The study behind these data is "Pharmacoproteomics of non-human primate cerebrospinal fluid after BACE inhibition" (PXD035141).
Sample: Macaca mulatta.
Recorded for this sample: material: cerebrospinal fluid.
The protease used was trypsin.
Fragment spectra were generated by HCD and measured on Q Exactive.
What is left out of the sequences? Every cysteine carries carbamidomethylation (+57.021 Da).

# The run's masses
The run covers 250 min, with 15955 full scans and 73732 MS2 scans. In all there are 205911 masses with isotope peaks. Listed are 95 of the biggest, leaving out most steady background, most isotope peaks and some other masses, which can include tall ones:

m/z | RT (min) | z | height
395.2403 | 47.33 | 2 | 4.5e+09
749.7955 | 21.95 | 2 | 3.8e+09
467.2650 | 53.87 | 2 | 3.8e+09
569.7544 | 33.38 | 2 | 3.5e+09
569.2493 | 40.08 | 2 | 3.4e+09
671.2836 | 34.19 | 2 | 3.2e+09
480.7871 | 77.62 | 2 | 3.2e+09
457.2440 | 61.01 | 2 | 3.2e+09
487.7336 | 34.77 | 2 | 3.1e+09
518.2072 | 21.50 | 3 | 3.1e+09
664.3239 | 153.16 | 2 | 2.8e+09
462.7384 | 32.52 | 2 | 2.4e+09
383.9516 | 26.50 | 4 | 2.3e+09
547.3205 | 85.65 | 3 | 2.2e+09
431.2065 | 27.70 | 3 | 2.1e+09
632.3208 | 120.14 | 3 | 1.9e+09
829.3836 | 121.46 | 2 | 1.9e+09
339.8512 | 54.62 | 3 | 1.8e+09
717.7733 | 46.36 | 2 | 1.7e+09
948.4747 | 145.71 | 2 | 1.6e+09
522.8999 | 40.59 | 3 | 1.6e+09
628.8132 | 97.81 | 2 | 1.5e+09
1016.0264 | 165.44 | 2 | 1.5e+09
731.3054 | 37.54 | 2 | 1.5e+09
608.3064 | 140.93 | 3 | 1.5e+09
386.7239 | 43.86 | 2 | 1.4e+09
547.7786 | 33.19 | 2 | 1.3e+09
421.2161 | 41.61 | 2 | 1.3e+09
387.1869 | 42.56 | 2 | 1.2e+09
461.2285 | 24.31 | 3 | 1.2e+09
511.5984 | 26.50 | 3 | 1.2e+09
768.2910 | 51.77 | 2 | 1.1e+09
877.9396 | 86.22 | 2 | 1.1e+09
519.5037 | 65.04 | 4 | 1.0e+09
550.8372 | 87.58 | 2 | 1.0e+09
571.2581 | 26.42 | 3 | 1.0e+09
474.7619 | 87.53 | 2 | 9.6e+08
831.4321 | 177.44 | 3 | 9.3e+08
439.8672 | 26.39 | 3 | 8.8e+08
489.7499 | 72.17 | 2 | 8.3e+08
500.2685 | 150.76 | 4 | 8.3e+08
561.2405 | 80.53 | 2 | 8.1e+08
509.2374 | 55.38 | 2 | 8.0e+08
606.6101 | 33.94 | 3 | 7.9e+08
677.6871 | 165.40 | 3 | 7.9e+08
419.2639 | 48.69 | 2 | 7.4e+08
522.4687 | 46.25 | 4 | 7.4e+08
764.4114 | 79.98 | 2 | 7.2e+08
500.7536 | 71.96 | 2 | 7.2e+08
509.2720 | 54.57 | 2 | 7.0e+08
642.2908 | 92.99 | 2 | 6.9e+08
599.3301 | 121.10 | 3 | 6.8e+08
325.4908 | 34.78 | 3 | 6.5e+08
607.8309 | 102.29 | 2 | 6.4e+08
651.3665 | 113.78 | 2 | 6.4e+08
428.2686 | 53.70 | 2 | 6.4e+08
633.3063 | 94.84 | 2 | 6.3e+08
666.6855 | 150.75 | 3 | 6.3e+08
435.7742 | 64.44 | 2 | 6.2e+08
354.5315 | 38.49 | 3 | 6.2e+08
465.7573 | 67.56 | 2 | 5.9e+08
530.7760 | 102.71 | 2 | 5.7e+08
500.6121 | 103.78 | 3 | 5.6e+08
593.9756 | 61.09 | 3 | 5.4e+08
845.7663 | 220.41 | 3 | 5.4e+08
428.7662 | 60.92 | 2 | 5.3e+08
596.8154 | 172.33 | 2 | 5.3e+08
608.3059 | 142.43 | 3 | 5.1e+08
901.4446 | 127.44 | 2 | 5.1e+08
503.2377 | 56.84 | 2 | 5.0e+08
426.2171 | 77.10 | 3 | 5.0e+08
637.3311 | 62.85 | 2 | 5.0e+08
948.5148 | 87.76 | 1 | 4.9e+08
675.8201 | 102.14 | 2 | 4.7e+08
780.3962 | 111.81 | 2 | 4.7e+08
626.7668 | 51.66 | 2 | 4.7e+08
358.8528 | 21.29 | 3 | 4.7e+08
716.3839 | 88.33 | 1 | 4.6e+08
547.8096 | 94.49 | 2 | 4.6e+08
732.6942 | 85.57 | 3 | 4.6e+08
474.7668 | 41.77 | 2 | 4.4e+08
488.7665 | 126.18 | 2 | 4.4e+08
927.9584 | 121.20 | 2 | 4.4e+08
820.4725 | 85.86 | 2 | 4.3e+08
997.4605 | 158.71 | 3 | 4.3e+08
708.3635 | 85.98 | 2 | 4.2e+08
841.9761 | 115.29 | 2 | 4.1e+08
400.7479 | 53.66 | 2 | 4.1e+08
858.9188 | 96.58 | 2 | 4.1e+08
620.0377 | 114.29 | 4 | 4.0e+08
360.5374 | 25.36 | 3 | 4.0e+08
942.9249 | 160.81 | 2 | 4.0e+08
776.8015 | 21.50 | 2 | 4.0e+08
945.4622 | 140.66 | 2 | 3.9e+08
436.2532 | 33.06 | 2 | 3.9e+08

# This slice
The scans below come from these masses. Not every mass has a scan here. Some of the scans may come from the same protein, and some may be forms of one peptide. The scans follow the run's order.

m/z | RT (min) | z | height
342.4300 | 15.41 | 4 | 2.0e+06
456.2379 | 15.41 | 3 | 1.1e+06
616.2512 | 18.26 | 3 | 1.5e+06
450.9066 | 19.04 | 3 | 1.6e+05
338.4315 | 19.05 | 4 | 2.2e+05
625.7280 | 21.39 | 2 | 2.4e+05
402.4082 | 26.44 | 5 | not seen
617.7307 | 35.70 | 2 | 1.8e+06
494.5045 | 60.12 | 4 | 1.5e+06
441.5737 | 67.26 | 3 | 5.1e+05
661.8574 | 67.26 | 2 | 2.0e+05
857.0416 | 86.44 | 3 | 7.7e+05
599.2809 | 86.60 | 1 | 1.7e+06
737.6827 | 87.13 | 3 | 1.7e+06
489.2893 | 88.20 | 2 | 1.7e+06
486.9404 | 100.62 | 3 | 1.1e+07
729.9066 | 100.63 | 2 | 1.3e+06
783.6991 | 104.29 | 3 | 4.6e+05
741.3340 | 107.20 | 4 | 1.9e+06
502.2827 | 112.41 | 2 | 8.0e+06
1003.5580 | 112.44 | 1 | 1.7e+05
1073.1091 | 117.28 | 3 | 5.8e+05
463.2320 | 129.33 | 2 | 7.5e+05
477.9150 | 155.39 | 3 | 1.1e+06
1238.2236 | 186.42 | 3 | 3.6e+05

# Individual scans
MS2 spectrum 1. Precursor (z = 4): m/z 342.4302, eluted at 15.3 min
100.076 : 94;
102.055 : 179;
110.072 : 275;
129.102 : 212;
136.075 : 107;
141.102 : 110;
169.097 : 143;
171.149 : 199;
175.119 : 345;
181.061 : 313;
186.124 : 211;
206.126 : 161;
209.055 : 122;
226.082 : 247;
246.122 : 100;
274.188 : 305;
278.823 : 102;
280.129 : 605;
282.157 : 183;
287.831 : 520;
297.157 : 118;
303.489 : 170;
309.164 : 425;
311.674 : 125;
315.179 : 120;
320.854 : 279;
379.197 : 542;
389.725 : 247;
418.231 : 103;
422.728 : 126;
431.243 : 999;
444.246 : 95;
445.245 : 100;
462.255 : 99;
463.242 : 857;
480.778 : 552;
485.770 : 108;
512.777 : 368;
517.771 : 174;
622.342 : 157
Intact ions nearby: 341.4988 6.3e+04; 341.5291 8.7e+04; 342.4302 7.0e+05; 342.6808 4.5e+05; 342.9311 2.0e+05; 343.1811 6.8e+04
Suggested sequence: ENVVM[Oxidation]RPNHVR
Match confidence: 99%
From: WAP, Kazal, immunoglobulin, Kunitz and NTR domain-containing protein 2 (WFIKKN2, F7GFJ7)
Fragment assignments: 175.12 -> y1, 274.19 -> y2, 206.13 -> y3^2+, 622.34 -> y5, 311.67 -> y5^2+, 389.73 -> y6^2+, 463.24 -> y7^2+, 309.16 -> y7^3+, 512.78 -> y8^2+, 431.24 -> y7-CH4SO^2+, 480.78 -> y8-CH4SO^2+, 226.08 -> b2-H2O, 102.06 -> a1, 110.07 -> imm. H

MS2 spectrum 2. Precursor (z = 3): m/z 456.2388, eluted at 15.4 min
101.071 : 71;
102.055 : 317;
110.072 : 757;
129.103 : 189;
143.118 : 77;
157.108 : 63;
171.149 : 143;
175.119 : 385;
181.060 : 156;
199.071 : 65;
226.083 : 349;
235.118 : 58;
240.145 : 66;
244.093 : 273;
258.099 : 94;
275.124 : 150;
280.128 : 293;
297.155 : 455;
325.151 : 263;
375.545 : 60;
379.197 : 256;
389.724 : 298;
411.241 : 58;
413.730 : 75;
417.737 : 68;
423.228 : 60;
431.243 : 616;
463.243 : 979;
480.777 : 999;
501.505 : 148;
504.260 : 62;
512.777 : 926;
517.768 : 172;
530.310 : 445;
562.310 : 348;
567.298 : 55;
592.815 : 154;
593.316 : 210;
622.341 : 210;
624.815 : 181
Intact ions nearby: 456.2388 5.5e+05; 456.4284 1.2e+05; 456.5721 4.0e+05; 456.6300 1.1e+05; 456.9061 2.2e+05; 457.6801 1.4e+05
Same neutral mass as scan 1, in a different charge state and at about the same time. Shared peaks include that scan's y1, y5, y6^2+, y7^2+ and y8^2+.
Suggested sequence: ENVVM[Oxidation]RPNHVR
Match confidence: 99%
From: WAP, Kazal, immunoglobulin, Kunitz and NTR domain-containing protein 2 (WFIKKN2, F7GFJ7)
Fragment assignments: 175.12 -> y1, 411.24 -> y3, 622.34 -> y5, 389.72 -> y6^2+, 463.24 -> y7^2+, 512.78 -> y8^2+, 562.31 -> y9^2+, 244.09 -> b2, 157.11 -> y1-H2O, 431.24 -> y7-CH4SO^2+, 480.78 -> y8-CH4SO^2+, 504.26 -> y8-NH3^2+, 530.31 -> y9-CH4SO^2+, 226.08 -> b2-H2O, 325.15 -> b3-H2O, 102.06 -> a1, 110.07 -> imm. H

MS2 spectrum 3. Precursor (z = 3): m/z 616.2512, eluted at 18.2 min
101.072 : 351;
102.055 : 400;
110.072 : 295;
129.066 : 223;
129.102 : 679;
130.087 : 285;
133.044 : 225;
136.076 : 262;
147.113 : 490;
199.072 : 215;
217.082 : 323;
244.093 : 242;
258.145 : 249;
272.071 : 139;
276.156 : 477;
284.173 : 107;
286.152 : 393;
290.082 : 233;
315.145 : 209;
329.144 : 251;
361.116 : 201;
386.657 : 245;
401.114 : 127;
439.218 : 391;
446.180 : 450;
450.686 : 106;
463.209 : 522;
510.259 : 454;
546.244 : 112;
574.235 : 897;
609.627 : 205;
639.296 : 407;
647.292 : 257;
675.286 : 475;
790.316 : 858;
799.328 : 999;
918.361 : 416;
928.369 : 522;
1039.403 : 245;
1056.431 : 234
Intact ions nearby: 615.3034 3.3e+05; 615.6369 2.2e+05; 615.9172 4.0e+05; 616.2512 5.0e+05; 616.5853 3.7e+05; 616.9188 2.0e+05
Suggested sequence: RECQTDQECEAYEK selected as M+1
Match confidence: 99%
From: WAP, Kazal, immunoglobulin, Kunitz and NTR domain-containing protein 2 (WFIKKN2, F7GFJ7)
Fragment assignments: 147.11 -> y1, 276.16 -> y2, 439.22 -> y3, 510.26 -> y4, 639.30 -> y5, 799.33 -> y6, 928.37 -> y7, 1056.43 -> y8, 286.15 -> b2, 446.18 -> b3, 574.24 -> b4, 675.29 -> b5, 790.32 -> b6, 918.36 -> b7, 129.10 -> y1-H2O, 130.09 -> y1-NH3, 258.15 -> y2-H2O, 1039.40 -> y8-NH3, 329.14 -> b5-H2O^2+, 386.66 -> b6-H2O^2+, 450.69 -> b7-H2O^2+, 546.24 -> a4, 647.29 -> a5, 199.07 -> int. TD-H2O, 217.08 -> int. TD, 244.09 -> int. DQ, 272.07 -> int. EC-H2O, 290.08 -> int. EC, 361.12 -> int. CEA, 101.07 -> imm. Q, 102.06 -> imm. E, 133.04 -> imm. C(cam), 136.08 -> imm. Y

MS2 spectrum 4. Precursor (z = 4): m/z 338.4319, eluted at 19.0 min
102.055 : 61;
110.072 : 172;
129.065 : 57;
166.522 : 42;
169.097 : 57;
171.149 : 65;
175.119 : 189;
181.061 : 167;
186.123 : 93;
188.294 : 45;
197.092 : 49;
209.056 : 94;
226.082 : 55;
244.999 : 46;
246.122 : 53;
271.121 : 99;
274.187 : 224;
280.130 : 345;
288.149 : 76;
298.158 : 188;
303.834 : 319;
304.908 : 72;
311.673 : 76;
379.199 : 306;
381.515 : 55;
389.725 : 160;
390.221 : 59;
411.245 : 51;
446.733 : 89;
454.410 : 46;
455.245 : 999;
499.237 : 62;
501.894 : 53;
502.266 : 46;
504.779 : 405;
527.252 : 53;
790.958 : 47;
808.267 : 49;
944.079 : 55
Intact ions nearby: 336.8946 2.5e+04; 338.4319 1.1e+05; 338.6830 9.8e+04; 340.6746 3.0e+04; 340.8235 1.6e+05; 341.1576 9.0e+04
Against scan 1, the neutral mass is about 15.99 Da lighter. The peaks in common include scan 1's y1, y2, y5^2+ and y6^2+. Moved by the same mass, divided by the ion's charge: scan 1's y7^2+ to 455.25, y7^3+ to 303.83, y8^2+ to 504.78.
Suggested sequence: ENVVMRPNHVR
Match confidence: 99%
From: WAP, Kazal, immunoglobulin, Kunitz and NTR domain-containing protein 2 (WFIKKN2, F7GFJ7)
Fragment assignments: 175.12 -> y1, 274.19 -> y2, 411.25 -> y3, 311.67 -> y5^2+, 389.73 -> y6^2+, 455.25 -> y7^2+, 303.83 -> y7^3+, 504.78 -> y8^2+, 446.73 -> y7-NH3^2+, 226.08 -> b2-H2O, 102.06 -> a1, 288.15 -> int. MR, 110.07 -> imm. H

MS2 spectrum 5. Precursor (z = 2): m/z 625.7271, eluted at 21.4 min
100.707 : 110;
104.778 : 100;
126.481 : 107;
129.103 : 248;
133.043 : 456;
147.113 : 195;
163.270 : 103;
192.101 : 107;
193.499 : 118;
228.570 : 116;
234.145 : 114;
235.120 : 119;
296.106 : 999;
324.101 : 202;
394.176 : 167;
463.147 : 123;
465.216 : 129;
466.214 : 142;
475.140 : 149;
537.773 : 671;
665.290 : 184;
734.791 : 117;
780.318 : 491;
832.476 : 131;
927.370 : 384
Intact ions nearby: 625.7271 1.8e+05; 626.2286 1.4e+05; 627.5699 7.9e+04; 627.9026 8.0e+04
Suggested sequence: CYM[Oxidation]DAEACSK
Match confidence: 99%
From: WAP, Kazal, immunoglobulin, Kunitz and NTR domain-containing protein 2 (WFIKKN2, F7GFJ7)
Fragment assignments: 147.11 -> y1, 234.15 -> y2, 394.18 -> y3, 465.22 -> y4, 665.29 -> y6, 780.32 -> y7, 324.10 -> b2, 129.10 -> y1-H2O, 133.04 -> a1, 296.11 -> a2, 463.15 -> int. M[Oxidation]DAE

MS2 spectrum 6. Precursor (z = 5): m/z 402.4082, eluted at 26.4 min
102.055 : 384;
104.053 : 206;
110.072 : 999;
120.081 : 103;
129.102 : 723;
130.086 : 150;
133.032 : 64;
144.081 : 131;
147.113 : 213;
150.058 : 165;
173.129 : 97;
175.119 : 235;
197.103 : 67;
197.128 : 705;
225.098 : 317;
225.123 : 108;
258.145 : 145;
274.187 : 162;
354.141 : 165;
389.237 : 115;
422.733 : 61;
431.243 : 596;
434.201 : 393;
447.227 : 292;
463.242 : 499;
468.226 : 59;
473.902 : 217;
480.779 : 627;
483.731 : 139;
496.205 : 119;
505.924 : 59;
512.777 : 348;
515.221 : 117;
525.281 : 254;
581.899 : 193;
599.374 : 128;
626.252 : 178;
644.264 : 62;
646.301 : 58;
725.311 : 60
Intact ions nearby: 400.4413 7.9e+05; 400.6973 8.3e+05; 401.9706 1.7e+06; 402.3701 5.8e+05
Compared with scan 2, this peptide measures about 641.31 Da heavier. Shared peaks include scan 2's y1, y7^2+ and y8^2+.
Suggested sequence: QLEDRENVVM[Oxidation]RPNHVR
Match confidence: 90%
From: WAP, Kazal, immunoglobulin, Kunitz and NTR domain-containing protein 2 (WFIKKN2, F7GFJ7)
Fragment assignments: 175.12 -> y1, 274.19 -> y2, 463.24 -> y7^2+, 512.78 -> y8^2+, 431.24 -> y7-CH4SO^2+, 480.78 -> y8-CH4SO^2+, 225.12 -> b2-NH3, 434.20 -> b7-H2O^2+, 483.73 -> b8-H2O^2+, 515.22 -> int. DREN, 102.06 -> imm. E, 104.05 -> imm. M, 110.07 -> imm. H

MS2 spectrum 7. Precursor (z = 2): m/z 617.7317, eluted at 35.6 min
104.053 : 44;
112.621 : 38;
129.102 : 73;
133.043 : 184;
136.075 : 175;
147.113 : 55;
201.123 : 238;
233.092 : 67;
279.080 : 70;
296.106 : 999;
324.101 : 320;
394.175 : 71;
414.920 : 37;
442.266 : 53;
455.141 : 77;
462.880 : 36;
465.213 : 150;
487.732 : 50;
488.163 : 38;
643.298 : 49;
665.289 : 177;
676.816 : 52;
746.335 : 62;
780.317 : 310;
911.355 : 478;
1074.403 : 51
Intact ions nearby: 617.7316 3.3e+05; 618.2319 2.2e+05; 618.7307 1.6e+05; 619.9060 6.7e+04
Compared with scan 5, this peptide measures about 15.99 Da lighter. Recurring here: scan 5's b2, y1, y3, y4, y6 and y7.
Suggested sequence: CYMDAEACSK
Match confidence: 99%
From: WAP, Kazal, immunoglobulin, Kunitz and NTR domain-containing protein 2 (WFIKKN2, F7GFJ7)
Fragment assignments: 147.11 -> y1, 394.18 -> y3, 465.21 -> y4, 665.29 -> y6, 780.32 -> y7, 911.36 -> y8, 324.10 -> b2, 455.14 -> b3, 129.10 -> y1-H2O, 133.04 -> a1, 296.11 -> a2, 104.05 -> imm. M, 136.08 -> imm. Y

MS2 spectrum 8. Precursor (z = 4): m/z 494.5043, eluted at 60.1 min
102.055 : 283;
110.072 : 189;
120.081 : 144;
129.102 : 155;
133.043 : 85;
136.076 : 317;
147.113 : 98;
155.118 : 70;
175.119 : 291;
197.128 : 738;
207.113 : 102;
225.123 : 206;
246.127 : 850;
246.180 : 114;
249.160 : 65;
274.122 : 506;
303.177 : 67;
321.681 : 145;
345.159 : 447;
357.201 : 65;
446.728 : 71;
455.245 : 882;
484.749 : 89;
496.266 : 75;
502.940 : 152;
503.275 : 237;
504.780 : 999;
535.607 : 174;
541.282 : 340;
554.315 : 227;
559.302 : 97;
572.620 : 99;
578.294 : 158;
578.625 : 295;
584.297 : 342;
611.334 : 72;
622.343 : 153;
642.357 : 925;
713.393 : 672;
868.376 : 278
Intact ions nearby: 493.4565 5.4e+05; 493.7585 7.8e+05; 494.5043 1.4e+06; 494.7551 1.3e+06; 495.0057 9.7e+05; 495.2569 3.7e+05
Compared with scan 4, this peptide measures about 624.29 Da heavier. The peaks in common include scan 4's y1, y7^2+ and y8^2+.
Suggested sequence: [Gln->pyro-Glu]-QLEDRENVVMRPNHVR
Match confidence: 99%
From: WAP, Kazal, immunoglobulin, Kunitz and NTR domain-containing protein 2 (WFIKKN2, F7GFJ7)
Fragment assignments: 175.12 -> y1, 622.34 -> y5, 455.25 -> y7^2+, 504.78 -> y8^2+, 554.32 -> y9^2+, 611.33 -> y10^2+, 502.94 -> y12^3+, 541.28 -> y13^3+, 584.30 -> y14^3+, 225.12 -> b2, 868.38 -> b7, 446.73 -> y7-NH3^2+, 496.27 -> y8-NH3^2+, 207.11 -> b2-H2O, 197.13 -> a2, 102.06 -> imm. E, 110.07 -> imm. H, 503.28 -> y12^3+ isotope
Likely interfering peptide: CLAPLEGAR (2+), giving 274.12 -> b2, 303.18 -> y3, 345.16 -> b3, 642.36 -> y6, 713.39 -> y7

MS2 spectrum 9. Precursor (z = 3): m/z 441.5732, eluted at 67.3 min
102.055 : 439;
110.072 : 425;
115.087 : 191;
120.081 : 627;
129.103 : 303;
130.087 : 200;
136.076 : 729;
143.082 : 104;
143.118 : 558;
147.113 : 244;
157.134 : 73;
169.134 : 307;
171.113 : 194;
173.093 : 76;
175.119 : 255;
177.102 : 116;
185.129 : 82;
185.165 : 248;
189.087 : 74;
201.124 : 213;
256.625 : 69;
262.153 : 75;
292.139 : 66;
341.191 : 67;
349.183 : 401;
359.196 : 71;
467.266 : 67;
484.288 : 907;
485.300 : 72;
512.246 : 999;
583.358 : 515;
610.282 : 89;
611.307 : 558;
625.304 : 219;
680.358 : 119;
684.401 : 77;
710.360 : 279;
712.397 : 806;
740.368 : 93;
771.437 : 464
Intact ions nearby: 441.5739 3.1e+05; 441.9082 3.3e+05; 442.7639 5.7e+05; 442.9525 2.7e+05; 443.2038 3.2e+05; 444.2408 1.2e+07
Suggested sequence: RVLDVEVYSSR
Match confidence: 99%
From: Protein O-linked-mannose beta-1,2-N-acetylglucosaminyltransferase 1 (EGK_00710, G7MGQ7)
Fragment assignments: 175.12 -> y1, 262.15 -> y2, 349.18 -> y3, 512.25 -> y4, 256.63 -> y4^2+, 611.31 -> y5, 740.37 -> y6, 484.29 -> b4, 583.36 -> b5, 712.40 -> b6, 120.08 -> b2-NH3^2+, 467.27 -> b4-NH3, 684.40 -> a6, 102.06 -> imm. E, 136.08 -> imm. Y

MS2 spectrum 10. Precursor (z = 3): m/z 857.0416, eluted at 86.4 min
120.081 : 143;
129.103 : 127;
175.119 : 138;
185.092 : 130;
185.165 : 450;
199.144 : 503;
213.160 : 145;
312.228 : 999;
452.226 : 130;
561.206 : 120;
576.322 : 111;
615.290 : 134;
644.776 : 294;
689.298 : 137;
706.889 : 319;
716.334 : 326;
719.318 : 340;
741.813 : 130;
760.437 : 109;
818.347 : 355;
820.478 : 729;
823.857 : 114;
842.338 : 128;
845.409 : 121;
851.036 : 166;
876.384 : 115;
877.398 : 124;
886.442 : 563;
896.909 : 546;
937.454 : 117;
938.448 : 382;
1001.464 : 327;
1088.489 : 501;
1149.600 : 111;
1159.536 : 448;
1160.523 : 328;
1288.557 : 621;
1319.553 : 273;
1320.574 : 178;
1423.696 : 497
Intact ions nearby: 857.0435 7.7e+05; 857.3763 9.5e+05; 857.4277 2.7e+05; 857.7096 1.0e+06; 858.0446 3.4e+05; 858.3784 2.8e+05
Suggested sequence: DRCEKEPSFTCASDGLTYYNR
Match confidence: 99%
From: WAP, Kazal, immunoglobulin, Kunitz and NTR domain-containing protein 2 (WFIKKN2, F7GFJ7)
Fragment assignments: 175.12 -> y1, 452.23 -> y3, 615.29 -> y4, 716.33 -> y5, 886.44 -> y7, 1001.46 -> y8, 1088.49 -> y9, 1159.54 -> y10, 1319.55 -> y11, 876.38 -> y15^2+, 561.21 -> b4, 689.30 -> b5, 818.35 -> b6, 842.34 -> b14^2+, 851.04 -> parent-H2O^3+, 120.08 -> imm. F

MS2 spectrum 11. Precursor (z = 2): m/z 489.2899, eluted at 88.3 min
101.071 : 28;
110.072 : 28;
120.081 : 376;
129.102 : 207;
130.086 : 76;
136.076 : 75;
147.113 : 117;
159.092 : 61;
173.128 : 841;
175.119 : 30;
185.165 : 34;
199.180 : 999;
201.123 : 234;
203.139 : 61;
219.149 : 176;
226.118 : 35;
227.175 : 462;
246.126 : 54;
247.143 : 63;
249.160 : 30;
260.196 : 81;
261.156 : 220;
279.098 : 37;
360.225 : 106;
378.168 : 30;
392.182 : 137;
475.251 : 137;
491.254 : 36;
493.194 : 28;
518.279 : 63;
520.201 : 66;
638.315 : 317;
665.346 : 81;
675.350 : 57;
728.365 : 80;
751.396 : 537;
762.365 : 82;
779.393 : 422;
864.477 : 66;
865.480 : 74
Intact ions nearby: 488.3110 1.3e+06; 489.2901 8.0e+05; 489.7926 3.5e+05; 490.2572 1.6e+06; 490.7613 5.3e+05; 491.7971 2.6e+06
Suggested sequence: LLIYDVNK
Match confidence: 90%
From: Ig-like domain-containing protein (A0A5F8A607)
Fragment assignments: 147.11 -> y1, 261.16 -> y2, 360.23 -> y3, 475.25 -> y4, 638.32 -> y5, 751.40 -> y6, 864.48 -> y7, 227.18 -> b2, 129.10 -> y1-H2O, 130.09 -> y1-NH3, 199.18 -> a2, 279.10 -> int. YD, 378.17 -> int. YDV, 392.18 -> int. IYD, 136.08 -> imm. Y

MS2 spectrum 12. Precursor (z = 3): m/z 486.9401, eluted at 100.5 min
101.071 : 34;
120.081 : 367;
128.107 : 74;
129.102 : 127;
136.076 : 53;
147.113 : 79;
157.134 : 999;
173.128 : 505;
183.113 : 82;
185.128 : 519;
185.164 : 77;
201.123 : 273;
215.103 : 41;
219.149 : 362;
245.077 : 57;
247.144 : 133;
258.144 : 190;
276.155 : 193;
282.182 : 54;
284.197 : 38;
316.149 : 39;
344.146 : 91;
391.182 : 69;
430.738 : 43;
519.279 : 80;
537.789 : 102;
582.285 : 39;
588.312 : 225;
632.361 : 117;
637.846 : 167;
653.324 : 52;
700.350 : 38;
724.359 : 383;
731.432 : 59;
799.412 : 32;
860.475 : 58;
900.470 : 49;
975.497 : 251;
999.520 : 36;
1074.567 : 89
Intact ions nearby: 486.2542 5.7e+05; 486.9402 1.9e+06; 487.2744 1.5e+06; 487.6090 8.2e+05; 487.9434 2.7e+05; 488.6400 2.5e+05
Suggested sequence: ALVTVDEVLKDEK
Match confidence: 99%
From: WAP, Kazal, immunoglobulin, Kunitz and NTR domain-containing protein 2 (WFIKKN2, F7GFJ7)
Fragment assignments: 147.11 -> y1, 276.16 -> y2, 391.18 -> y3, 519.28 -> y4, 632.36 -> y5, 731.43 -> y6, 860.48 -> y7, 430.74 -> y7^2+, 975.50 -> y8, 1074.57 -> y9, 537.79 -> y9^2+, 588.31 -> y10^2+, 637.85 -> y11^2+, 185.13 -> b2, 284.20 -> b3, 129.10 -> y1-H2O, 258.14 -> y2-H2O, 157.13 -> a2, 173.13 -> int. VT-CO, 183.11 -> int. VT-H2O, 201.12 -> int. VT, 215.10 -> int. VD, 245.08 -> int. DE, 316.15 -> int. TVD, 344.15 -> int. VDE

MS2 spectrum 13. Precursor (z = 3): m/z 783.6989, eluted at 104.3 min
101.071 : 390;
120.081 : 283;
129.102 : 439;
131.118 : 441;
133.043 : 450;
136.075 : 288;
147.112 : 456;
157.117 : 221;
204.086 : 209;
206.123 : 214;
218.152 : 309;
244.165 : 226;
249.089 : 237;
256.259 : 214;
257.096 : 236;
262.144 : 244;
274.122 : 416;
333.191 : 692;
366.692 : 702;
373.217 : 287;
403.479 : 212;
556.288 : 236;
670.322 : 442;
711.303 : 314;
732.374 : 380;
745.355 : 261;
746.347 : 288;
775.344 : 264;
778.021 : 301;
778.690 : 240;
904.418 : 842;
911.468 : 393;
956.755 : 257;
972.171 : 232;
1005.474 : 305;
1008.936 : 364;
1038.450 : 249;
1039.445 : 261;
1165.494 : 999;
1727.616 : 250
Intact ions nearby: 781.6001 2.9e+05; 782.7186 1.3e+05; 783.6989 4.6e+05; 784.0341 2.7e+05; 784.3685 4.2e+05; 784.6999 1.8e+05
Suggested sequence: not identified

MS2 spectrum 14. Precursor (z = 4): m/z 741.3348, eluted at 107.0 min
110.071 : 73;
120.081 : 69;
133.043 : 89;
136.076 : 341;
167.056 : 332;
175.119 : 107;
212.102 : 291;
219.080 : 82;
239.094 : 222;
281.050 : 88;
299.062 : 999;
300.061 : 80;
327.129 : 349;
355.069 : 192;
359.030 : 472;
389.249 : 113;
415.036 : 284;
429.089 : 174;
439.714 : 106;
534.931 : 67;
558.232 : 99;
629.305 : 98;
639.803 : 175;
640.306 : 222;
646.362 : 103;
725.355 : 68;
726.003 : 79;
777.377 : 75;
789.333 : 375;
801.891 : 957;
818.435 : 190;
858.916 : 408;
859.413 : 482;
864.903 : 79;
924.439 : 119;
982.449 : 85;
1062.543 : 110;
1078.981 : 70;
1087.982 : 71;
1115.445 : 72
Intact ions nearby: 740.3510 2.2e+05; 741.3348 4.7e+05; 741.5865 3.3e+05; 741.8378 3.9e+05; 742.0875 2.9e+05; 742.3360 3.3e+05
Suggested sequence: YSHAGICPNDMNPNLWVDAQSTCRR
Match confidence: 90%
From: WAP, Kazal, immunoglobulin, Kunitz and NTR domain-containing protein 2 (WFIKKN2, F7GFJ7)
Fragment assignments: 175.12 -> y1, 439.71 -> y7^2+, 639.80 -> y10^2+, 801.89 -> y13^2+, 534.93 -> y13^3+, 858.92 -> y14^2+, 924.44 -> y15^2+, 629.31 -> b6, 789.33 -> b7, 1115.45 -> b10, 558.23 -> b10^2+, 1078.98 -> y18-NH3^2+, 327.13 -> int. PND, 110.07 -> imm. H, 133.04 -> imm. C(cam), 136.08 -> imm. Y, 640.31 -> y10^2+ isotope, 859.41 -> y14^2+ isotope

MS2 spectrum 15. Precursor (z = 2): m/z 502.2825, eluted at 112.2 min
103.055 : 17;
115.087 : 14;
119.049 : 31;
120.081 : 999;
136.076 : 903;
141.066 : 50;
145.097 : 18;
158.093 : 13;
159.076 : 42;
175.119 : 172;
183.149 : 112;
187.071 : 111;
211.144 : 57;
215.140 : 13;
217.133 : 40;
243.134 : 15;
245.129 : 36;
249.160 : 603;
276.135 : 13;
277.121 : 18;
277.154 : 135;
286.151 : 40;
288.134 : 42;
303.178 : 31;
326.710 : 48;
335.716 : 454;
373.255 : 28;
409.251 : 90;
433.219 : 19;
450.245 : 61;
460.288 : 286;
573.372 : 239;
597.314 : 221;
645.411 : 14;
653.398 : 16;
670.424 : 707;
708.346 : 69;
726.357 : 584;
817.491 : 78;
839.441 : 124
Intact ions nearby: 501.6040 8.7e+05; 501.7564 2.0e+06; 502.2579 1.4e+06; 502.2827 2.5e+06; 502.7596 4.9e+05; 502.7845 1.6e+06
Suggested sequence: ADFPLSVVR
Match confidence: 99%
From: WAP, Kazal, immunoglobulin, Kunitz and NTR domain-containing protein 2 (WFIKKN2, F7GFJ7)
Fragment assignments: 175.12 -> y1, 373.26 -> y3, 460.29 -> y4, 573.37 -> y5, 670.42 -> y6, 335.72 -> y6^2+, 817.49 -> y7, 409.25 -> y7^2+, 187.07 -> b2, 158.09 -> y1-NH3, 653.40 -> y6-NH3, 326.71 -> y6-H2O^2+, 159.08 -> a2, 183.15 -> int. PL-CO, 211.14 -> int. PL, 217.13 -> int. FP-CO, 245.13 -> int. FP, 120.08 -> imm. F
Likely interfering peptide: YLEFFQR (2+), giving 277.15 -> b2, 303.18 -> y2, 450.25 -> y3, 597.31 -> y4, 726.36 -> y5, 839.44 -> y6

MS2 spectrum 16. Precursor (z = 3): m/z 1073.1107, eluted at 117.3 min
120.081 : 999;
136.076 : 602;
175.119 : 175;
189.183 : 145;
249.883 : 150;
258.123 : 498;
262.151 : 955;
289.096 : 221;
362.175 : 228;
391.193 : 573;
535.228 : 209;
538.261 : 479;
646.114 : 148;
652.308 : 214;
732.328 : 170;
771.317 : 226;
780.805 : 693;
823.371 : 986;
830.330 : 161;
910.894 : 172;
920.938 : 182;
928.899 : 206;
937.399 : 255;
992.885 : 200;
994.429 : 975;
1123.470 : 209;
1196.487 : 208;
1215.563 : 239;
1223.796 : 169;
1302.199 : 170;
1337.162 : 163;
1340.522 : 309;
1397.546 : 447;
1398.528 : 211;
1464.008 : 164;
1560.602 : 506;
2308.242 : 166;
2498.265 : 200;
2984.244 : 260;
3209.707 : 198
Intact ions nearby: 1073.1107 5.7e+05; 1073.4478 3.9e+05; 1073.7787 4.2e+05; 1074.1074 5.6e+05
Suggested sequence: WAYNSQTGQCQSFVYGGCEGNGNNFESR
Match confidence: 99%
From: WAP, Kazal, immunoglobulin, Kunitz and NTR domain-containing protein 2 (WFIKKN2, F7GFJ7)
Fragment assignments: 175.12 -> y1, 262.15 -> y2, 391.19 -> y3, 538.26 -> y4, 652.31 -> y5, 823.37 -> y7, 937.40 -> y8, 994.43 -> y9, 1123.47 -> y10, 1340.52 -> y12, 1397.55 -> y13, 1560.60 -> y14, 780.81 -> y14^2+, 830.33 -> y15^2+, 258.12 -> b2, 535.23 -> b4, 1196.49 -> b10, 289.10 -> int. QC, 120.08 -> imm. F, 136.08 -> imm. Y

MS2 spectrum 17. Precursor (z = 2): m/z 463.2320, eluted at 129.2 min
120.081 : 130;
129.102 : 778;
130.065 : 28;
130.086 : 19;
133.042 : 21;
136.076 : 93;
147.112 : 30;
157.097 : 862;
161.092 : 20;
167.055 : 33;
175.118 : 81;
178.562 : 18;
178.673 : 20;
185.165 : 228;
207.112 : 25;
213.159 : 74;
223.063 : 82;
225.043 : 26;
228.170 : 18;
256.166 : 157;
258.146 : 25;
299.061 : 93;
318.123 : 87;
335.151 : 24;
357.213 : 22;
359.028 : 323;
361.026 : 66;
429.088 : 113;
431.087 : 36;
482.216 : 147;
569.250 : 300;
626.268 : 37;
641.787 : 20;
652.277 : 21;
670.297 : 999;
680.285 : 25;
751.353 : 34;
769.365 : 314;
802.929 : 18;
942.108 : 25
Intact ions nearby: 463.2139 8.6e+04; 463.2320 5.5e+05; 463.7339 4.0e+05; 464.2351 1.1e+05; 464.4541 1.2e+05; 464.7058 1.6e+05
Suggested sequence: [Carbamyl]-LVTSFCR
Match confidence: 85%
Alternatives: none of these (15%)
From: WAP, Kazal, immunoglobulin, Kunitz and NTR domain-containing protein 2 (WFIKKN2, F7GFJ7)
Fragment assignments: 175.12 -> y1, 335.15 -> y2, 482.22 -> y3, 569.25 -> y4, 670.30 -> y5, 769.37 -> y6, 157.10 -> b1, 256.17 -> b2, 357.21 -> b3, 318.12 -> y2-NH3, 129.10 -> a1, 228.17 -> a2, 120.08 -> imm. F, 133.04 -> imm. C(cam)

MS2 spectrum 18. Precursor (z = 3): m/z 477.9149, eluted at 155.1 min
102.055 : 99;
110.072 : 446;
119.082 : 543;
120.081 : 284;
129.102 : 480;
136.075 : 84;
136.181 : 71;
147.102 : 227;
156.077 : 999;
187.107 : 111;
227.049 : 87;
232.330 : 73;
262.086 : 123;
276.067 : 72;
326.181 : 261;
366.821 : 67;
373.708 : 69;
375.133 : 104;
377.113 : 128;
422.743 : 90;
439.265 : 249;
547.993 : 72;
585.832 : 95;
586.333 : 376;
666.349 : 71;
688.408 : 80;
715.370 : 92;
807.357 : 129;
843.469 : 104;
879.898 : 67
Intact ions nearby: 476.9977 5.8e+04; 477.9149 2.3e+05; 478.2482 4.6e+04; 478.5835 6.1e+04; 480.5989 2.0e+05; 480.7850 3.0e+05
Suggested sequence: TCDVLKEFLGLH
Match confidence: 99%
From: WAP, Kazal, immunoglobulin, Kunitz and NTR domain-containing protein 2 (WFIKKN2, F7GFJ7)
Fragment assignments: 156.08 -> y1, 326.18 -> y3, 439.27 -> y4, 586.33 -> y5, 715.37 -> y6, 843.47 -> y7, 585.83 -> y10^2+, 262.09 -> b2, 377.11 -> b3, 276.07 -> int. CD, 375.13 -> int. CDV, 102.06 -> imm. E, 110.07 -> imm. H, 120.08 -> imm. F

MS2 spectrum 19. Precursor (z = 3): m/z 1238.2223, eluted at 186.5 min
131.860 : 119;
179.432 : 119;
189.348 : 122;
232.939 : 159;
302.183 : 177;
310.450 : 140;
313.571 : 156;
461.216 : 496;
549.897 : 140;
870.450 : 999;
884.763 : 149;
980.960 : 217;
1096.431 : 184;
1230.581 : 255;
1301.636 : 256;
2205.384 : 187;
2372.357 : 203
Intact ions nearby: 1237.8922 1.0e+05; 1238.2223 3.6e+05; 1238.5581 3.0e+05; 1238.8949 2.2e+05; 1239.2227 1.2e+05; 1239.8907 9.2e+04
Suggested sequence: NLNHFETYEACMLACMSGPLAACSLPALQGPCK selected as M+1
Match confidence: 45%
Alternatives: N[Deamidated]LNHFETYEACMLACMSGPLAACSLPALQGPCK (5%); NLN[Deamidated]HFETYEACMLACMSGPLAACSLPALQGPCK (5%); none of these (45%)
The 1 Da shift has two readings: isotope or deamidation.
From: WAP, Kazal, immunoglobulin, Kunitz and NTR domain-containing protein 2 (WFIKKN2, F7GFJ7), if the peptide is right
Fragment assignments (first sequence): 461.22 -> y4, 870.45 -> y8, 1230.58 -> y11, 1301.64 -> y12

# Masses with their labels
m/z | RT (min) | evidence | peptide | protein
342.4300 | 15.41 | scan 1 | ENVVM[Oxidation]RPNHVR | WFIKKN2
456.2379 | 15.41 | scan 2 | ENVVM[Oxidation]RPNHVR | WFIKKN2
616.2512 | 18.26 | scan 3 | RECQTDQECEAYEK selected as M+1 | WFIKKN2
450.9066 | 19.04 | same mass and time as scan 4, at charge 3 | ENVVMRPNHVR | WFIKKN2
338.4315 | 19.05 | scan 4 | ENVVMRPNHVR | WFIKKN2
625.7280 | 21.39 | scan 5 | CYM[Oxidation]DAEACSK | WFIKKN2
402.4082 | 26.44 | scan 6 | QLEDRENVVM[Oxidation]RPNHVR | WFIKKN2
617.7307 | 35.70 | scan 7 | CYMDAEACSK | WFIKKN2
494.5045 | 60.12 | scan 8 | [Gln->pyro-Glu]-QLEDRENVVMRPNHVR | WFIKKN2
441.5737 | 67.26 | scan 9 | RVLDVEVYSSR | Protein O-linked-mannose beta-1,2-N-acetylglucosaminyltransferase 1 (G7MGQ7)
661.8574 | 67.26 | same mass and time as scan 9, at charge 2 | RVLDVEVYSSR | Protein O-linked-mannose beta-1,2-N-acetylglucosaminyltransferase 1 (G7MGQ7)
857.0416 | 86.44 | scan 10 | DRCEKEPSFTCASDGLTYYNR | WFIKKN2
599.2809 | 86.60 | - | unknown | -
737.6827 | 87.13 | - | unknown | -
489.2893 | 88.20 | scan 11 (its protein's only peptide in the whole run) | LLIYDVNK | Ig-like domain-containing protein (A0A5F8A607) (rests on one peptide)
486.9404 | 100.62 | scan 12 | ALVTVDEVLKDEK | WFIKKN2
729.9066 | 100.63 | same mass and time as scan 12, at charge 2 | ALVTVDEVLKDEK | WFIKKN2
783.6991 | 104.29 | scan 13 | unknown | -
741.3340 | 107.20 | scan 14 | YSHAGICPNDMNPNLWVDAQSTCRR | WFIKKN2
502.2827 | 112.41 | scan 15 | ADFPLSVVR | WFIKKN2
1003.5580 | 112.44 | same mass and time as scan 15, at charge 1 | ADFPLSVVR | WFIKKN2
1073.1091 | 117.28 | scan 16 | WAYNSQTGQCQSFVYGGCEGNGNNFESR | WFIKKN2
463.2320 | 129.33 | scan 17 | [Carbamyl]-LVTSFCR | WFIKKN2
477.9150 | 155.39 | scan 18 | TCDVLKEFLGLH | WFIKKN2
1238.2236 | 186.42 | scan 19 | NLNHFETYEACMLACMSGPLAACSLPALQGPCK selected as M+1 (only a guess) | WFIKKN2, if the peptide is right

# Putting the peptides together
- Scans 1, 2, 3, 4, 5, 6, 7, 8, 10, 12, 14, 15, 16, 17 and 18: 11 peptides of WAP, Kazal, immunoglobulin, Kunitz and NTR domain-containing protein 2 (WFIKKN2, F7GFJ7). These scans cover residues 40-77, 136-166, 246-261, 298-306, 402-429, 454-460, 481-493 and 565-576 of its 576 residues. Scan 19 may belong here too.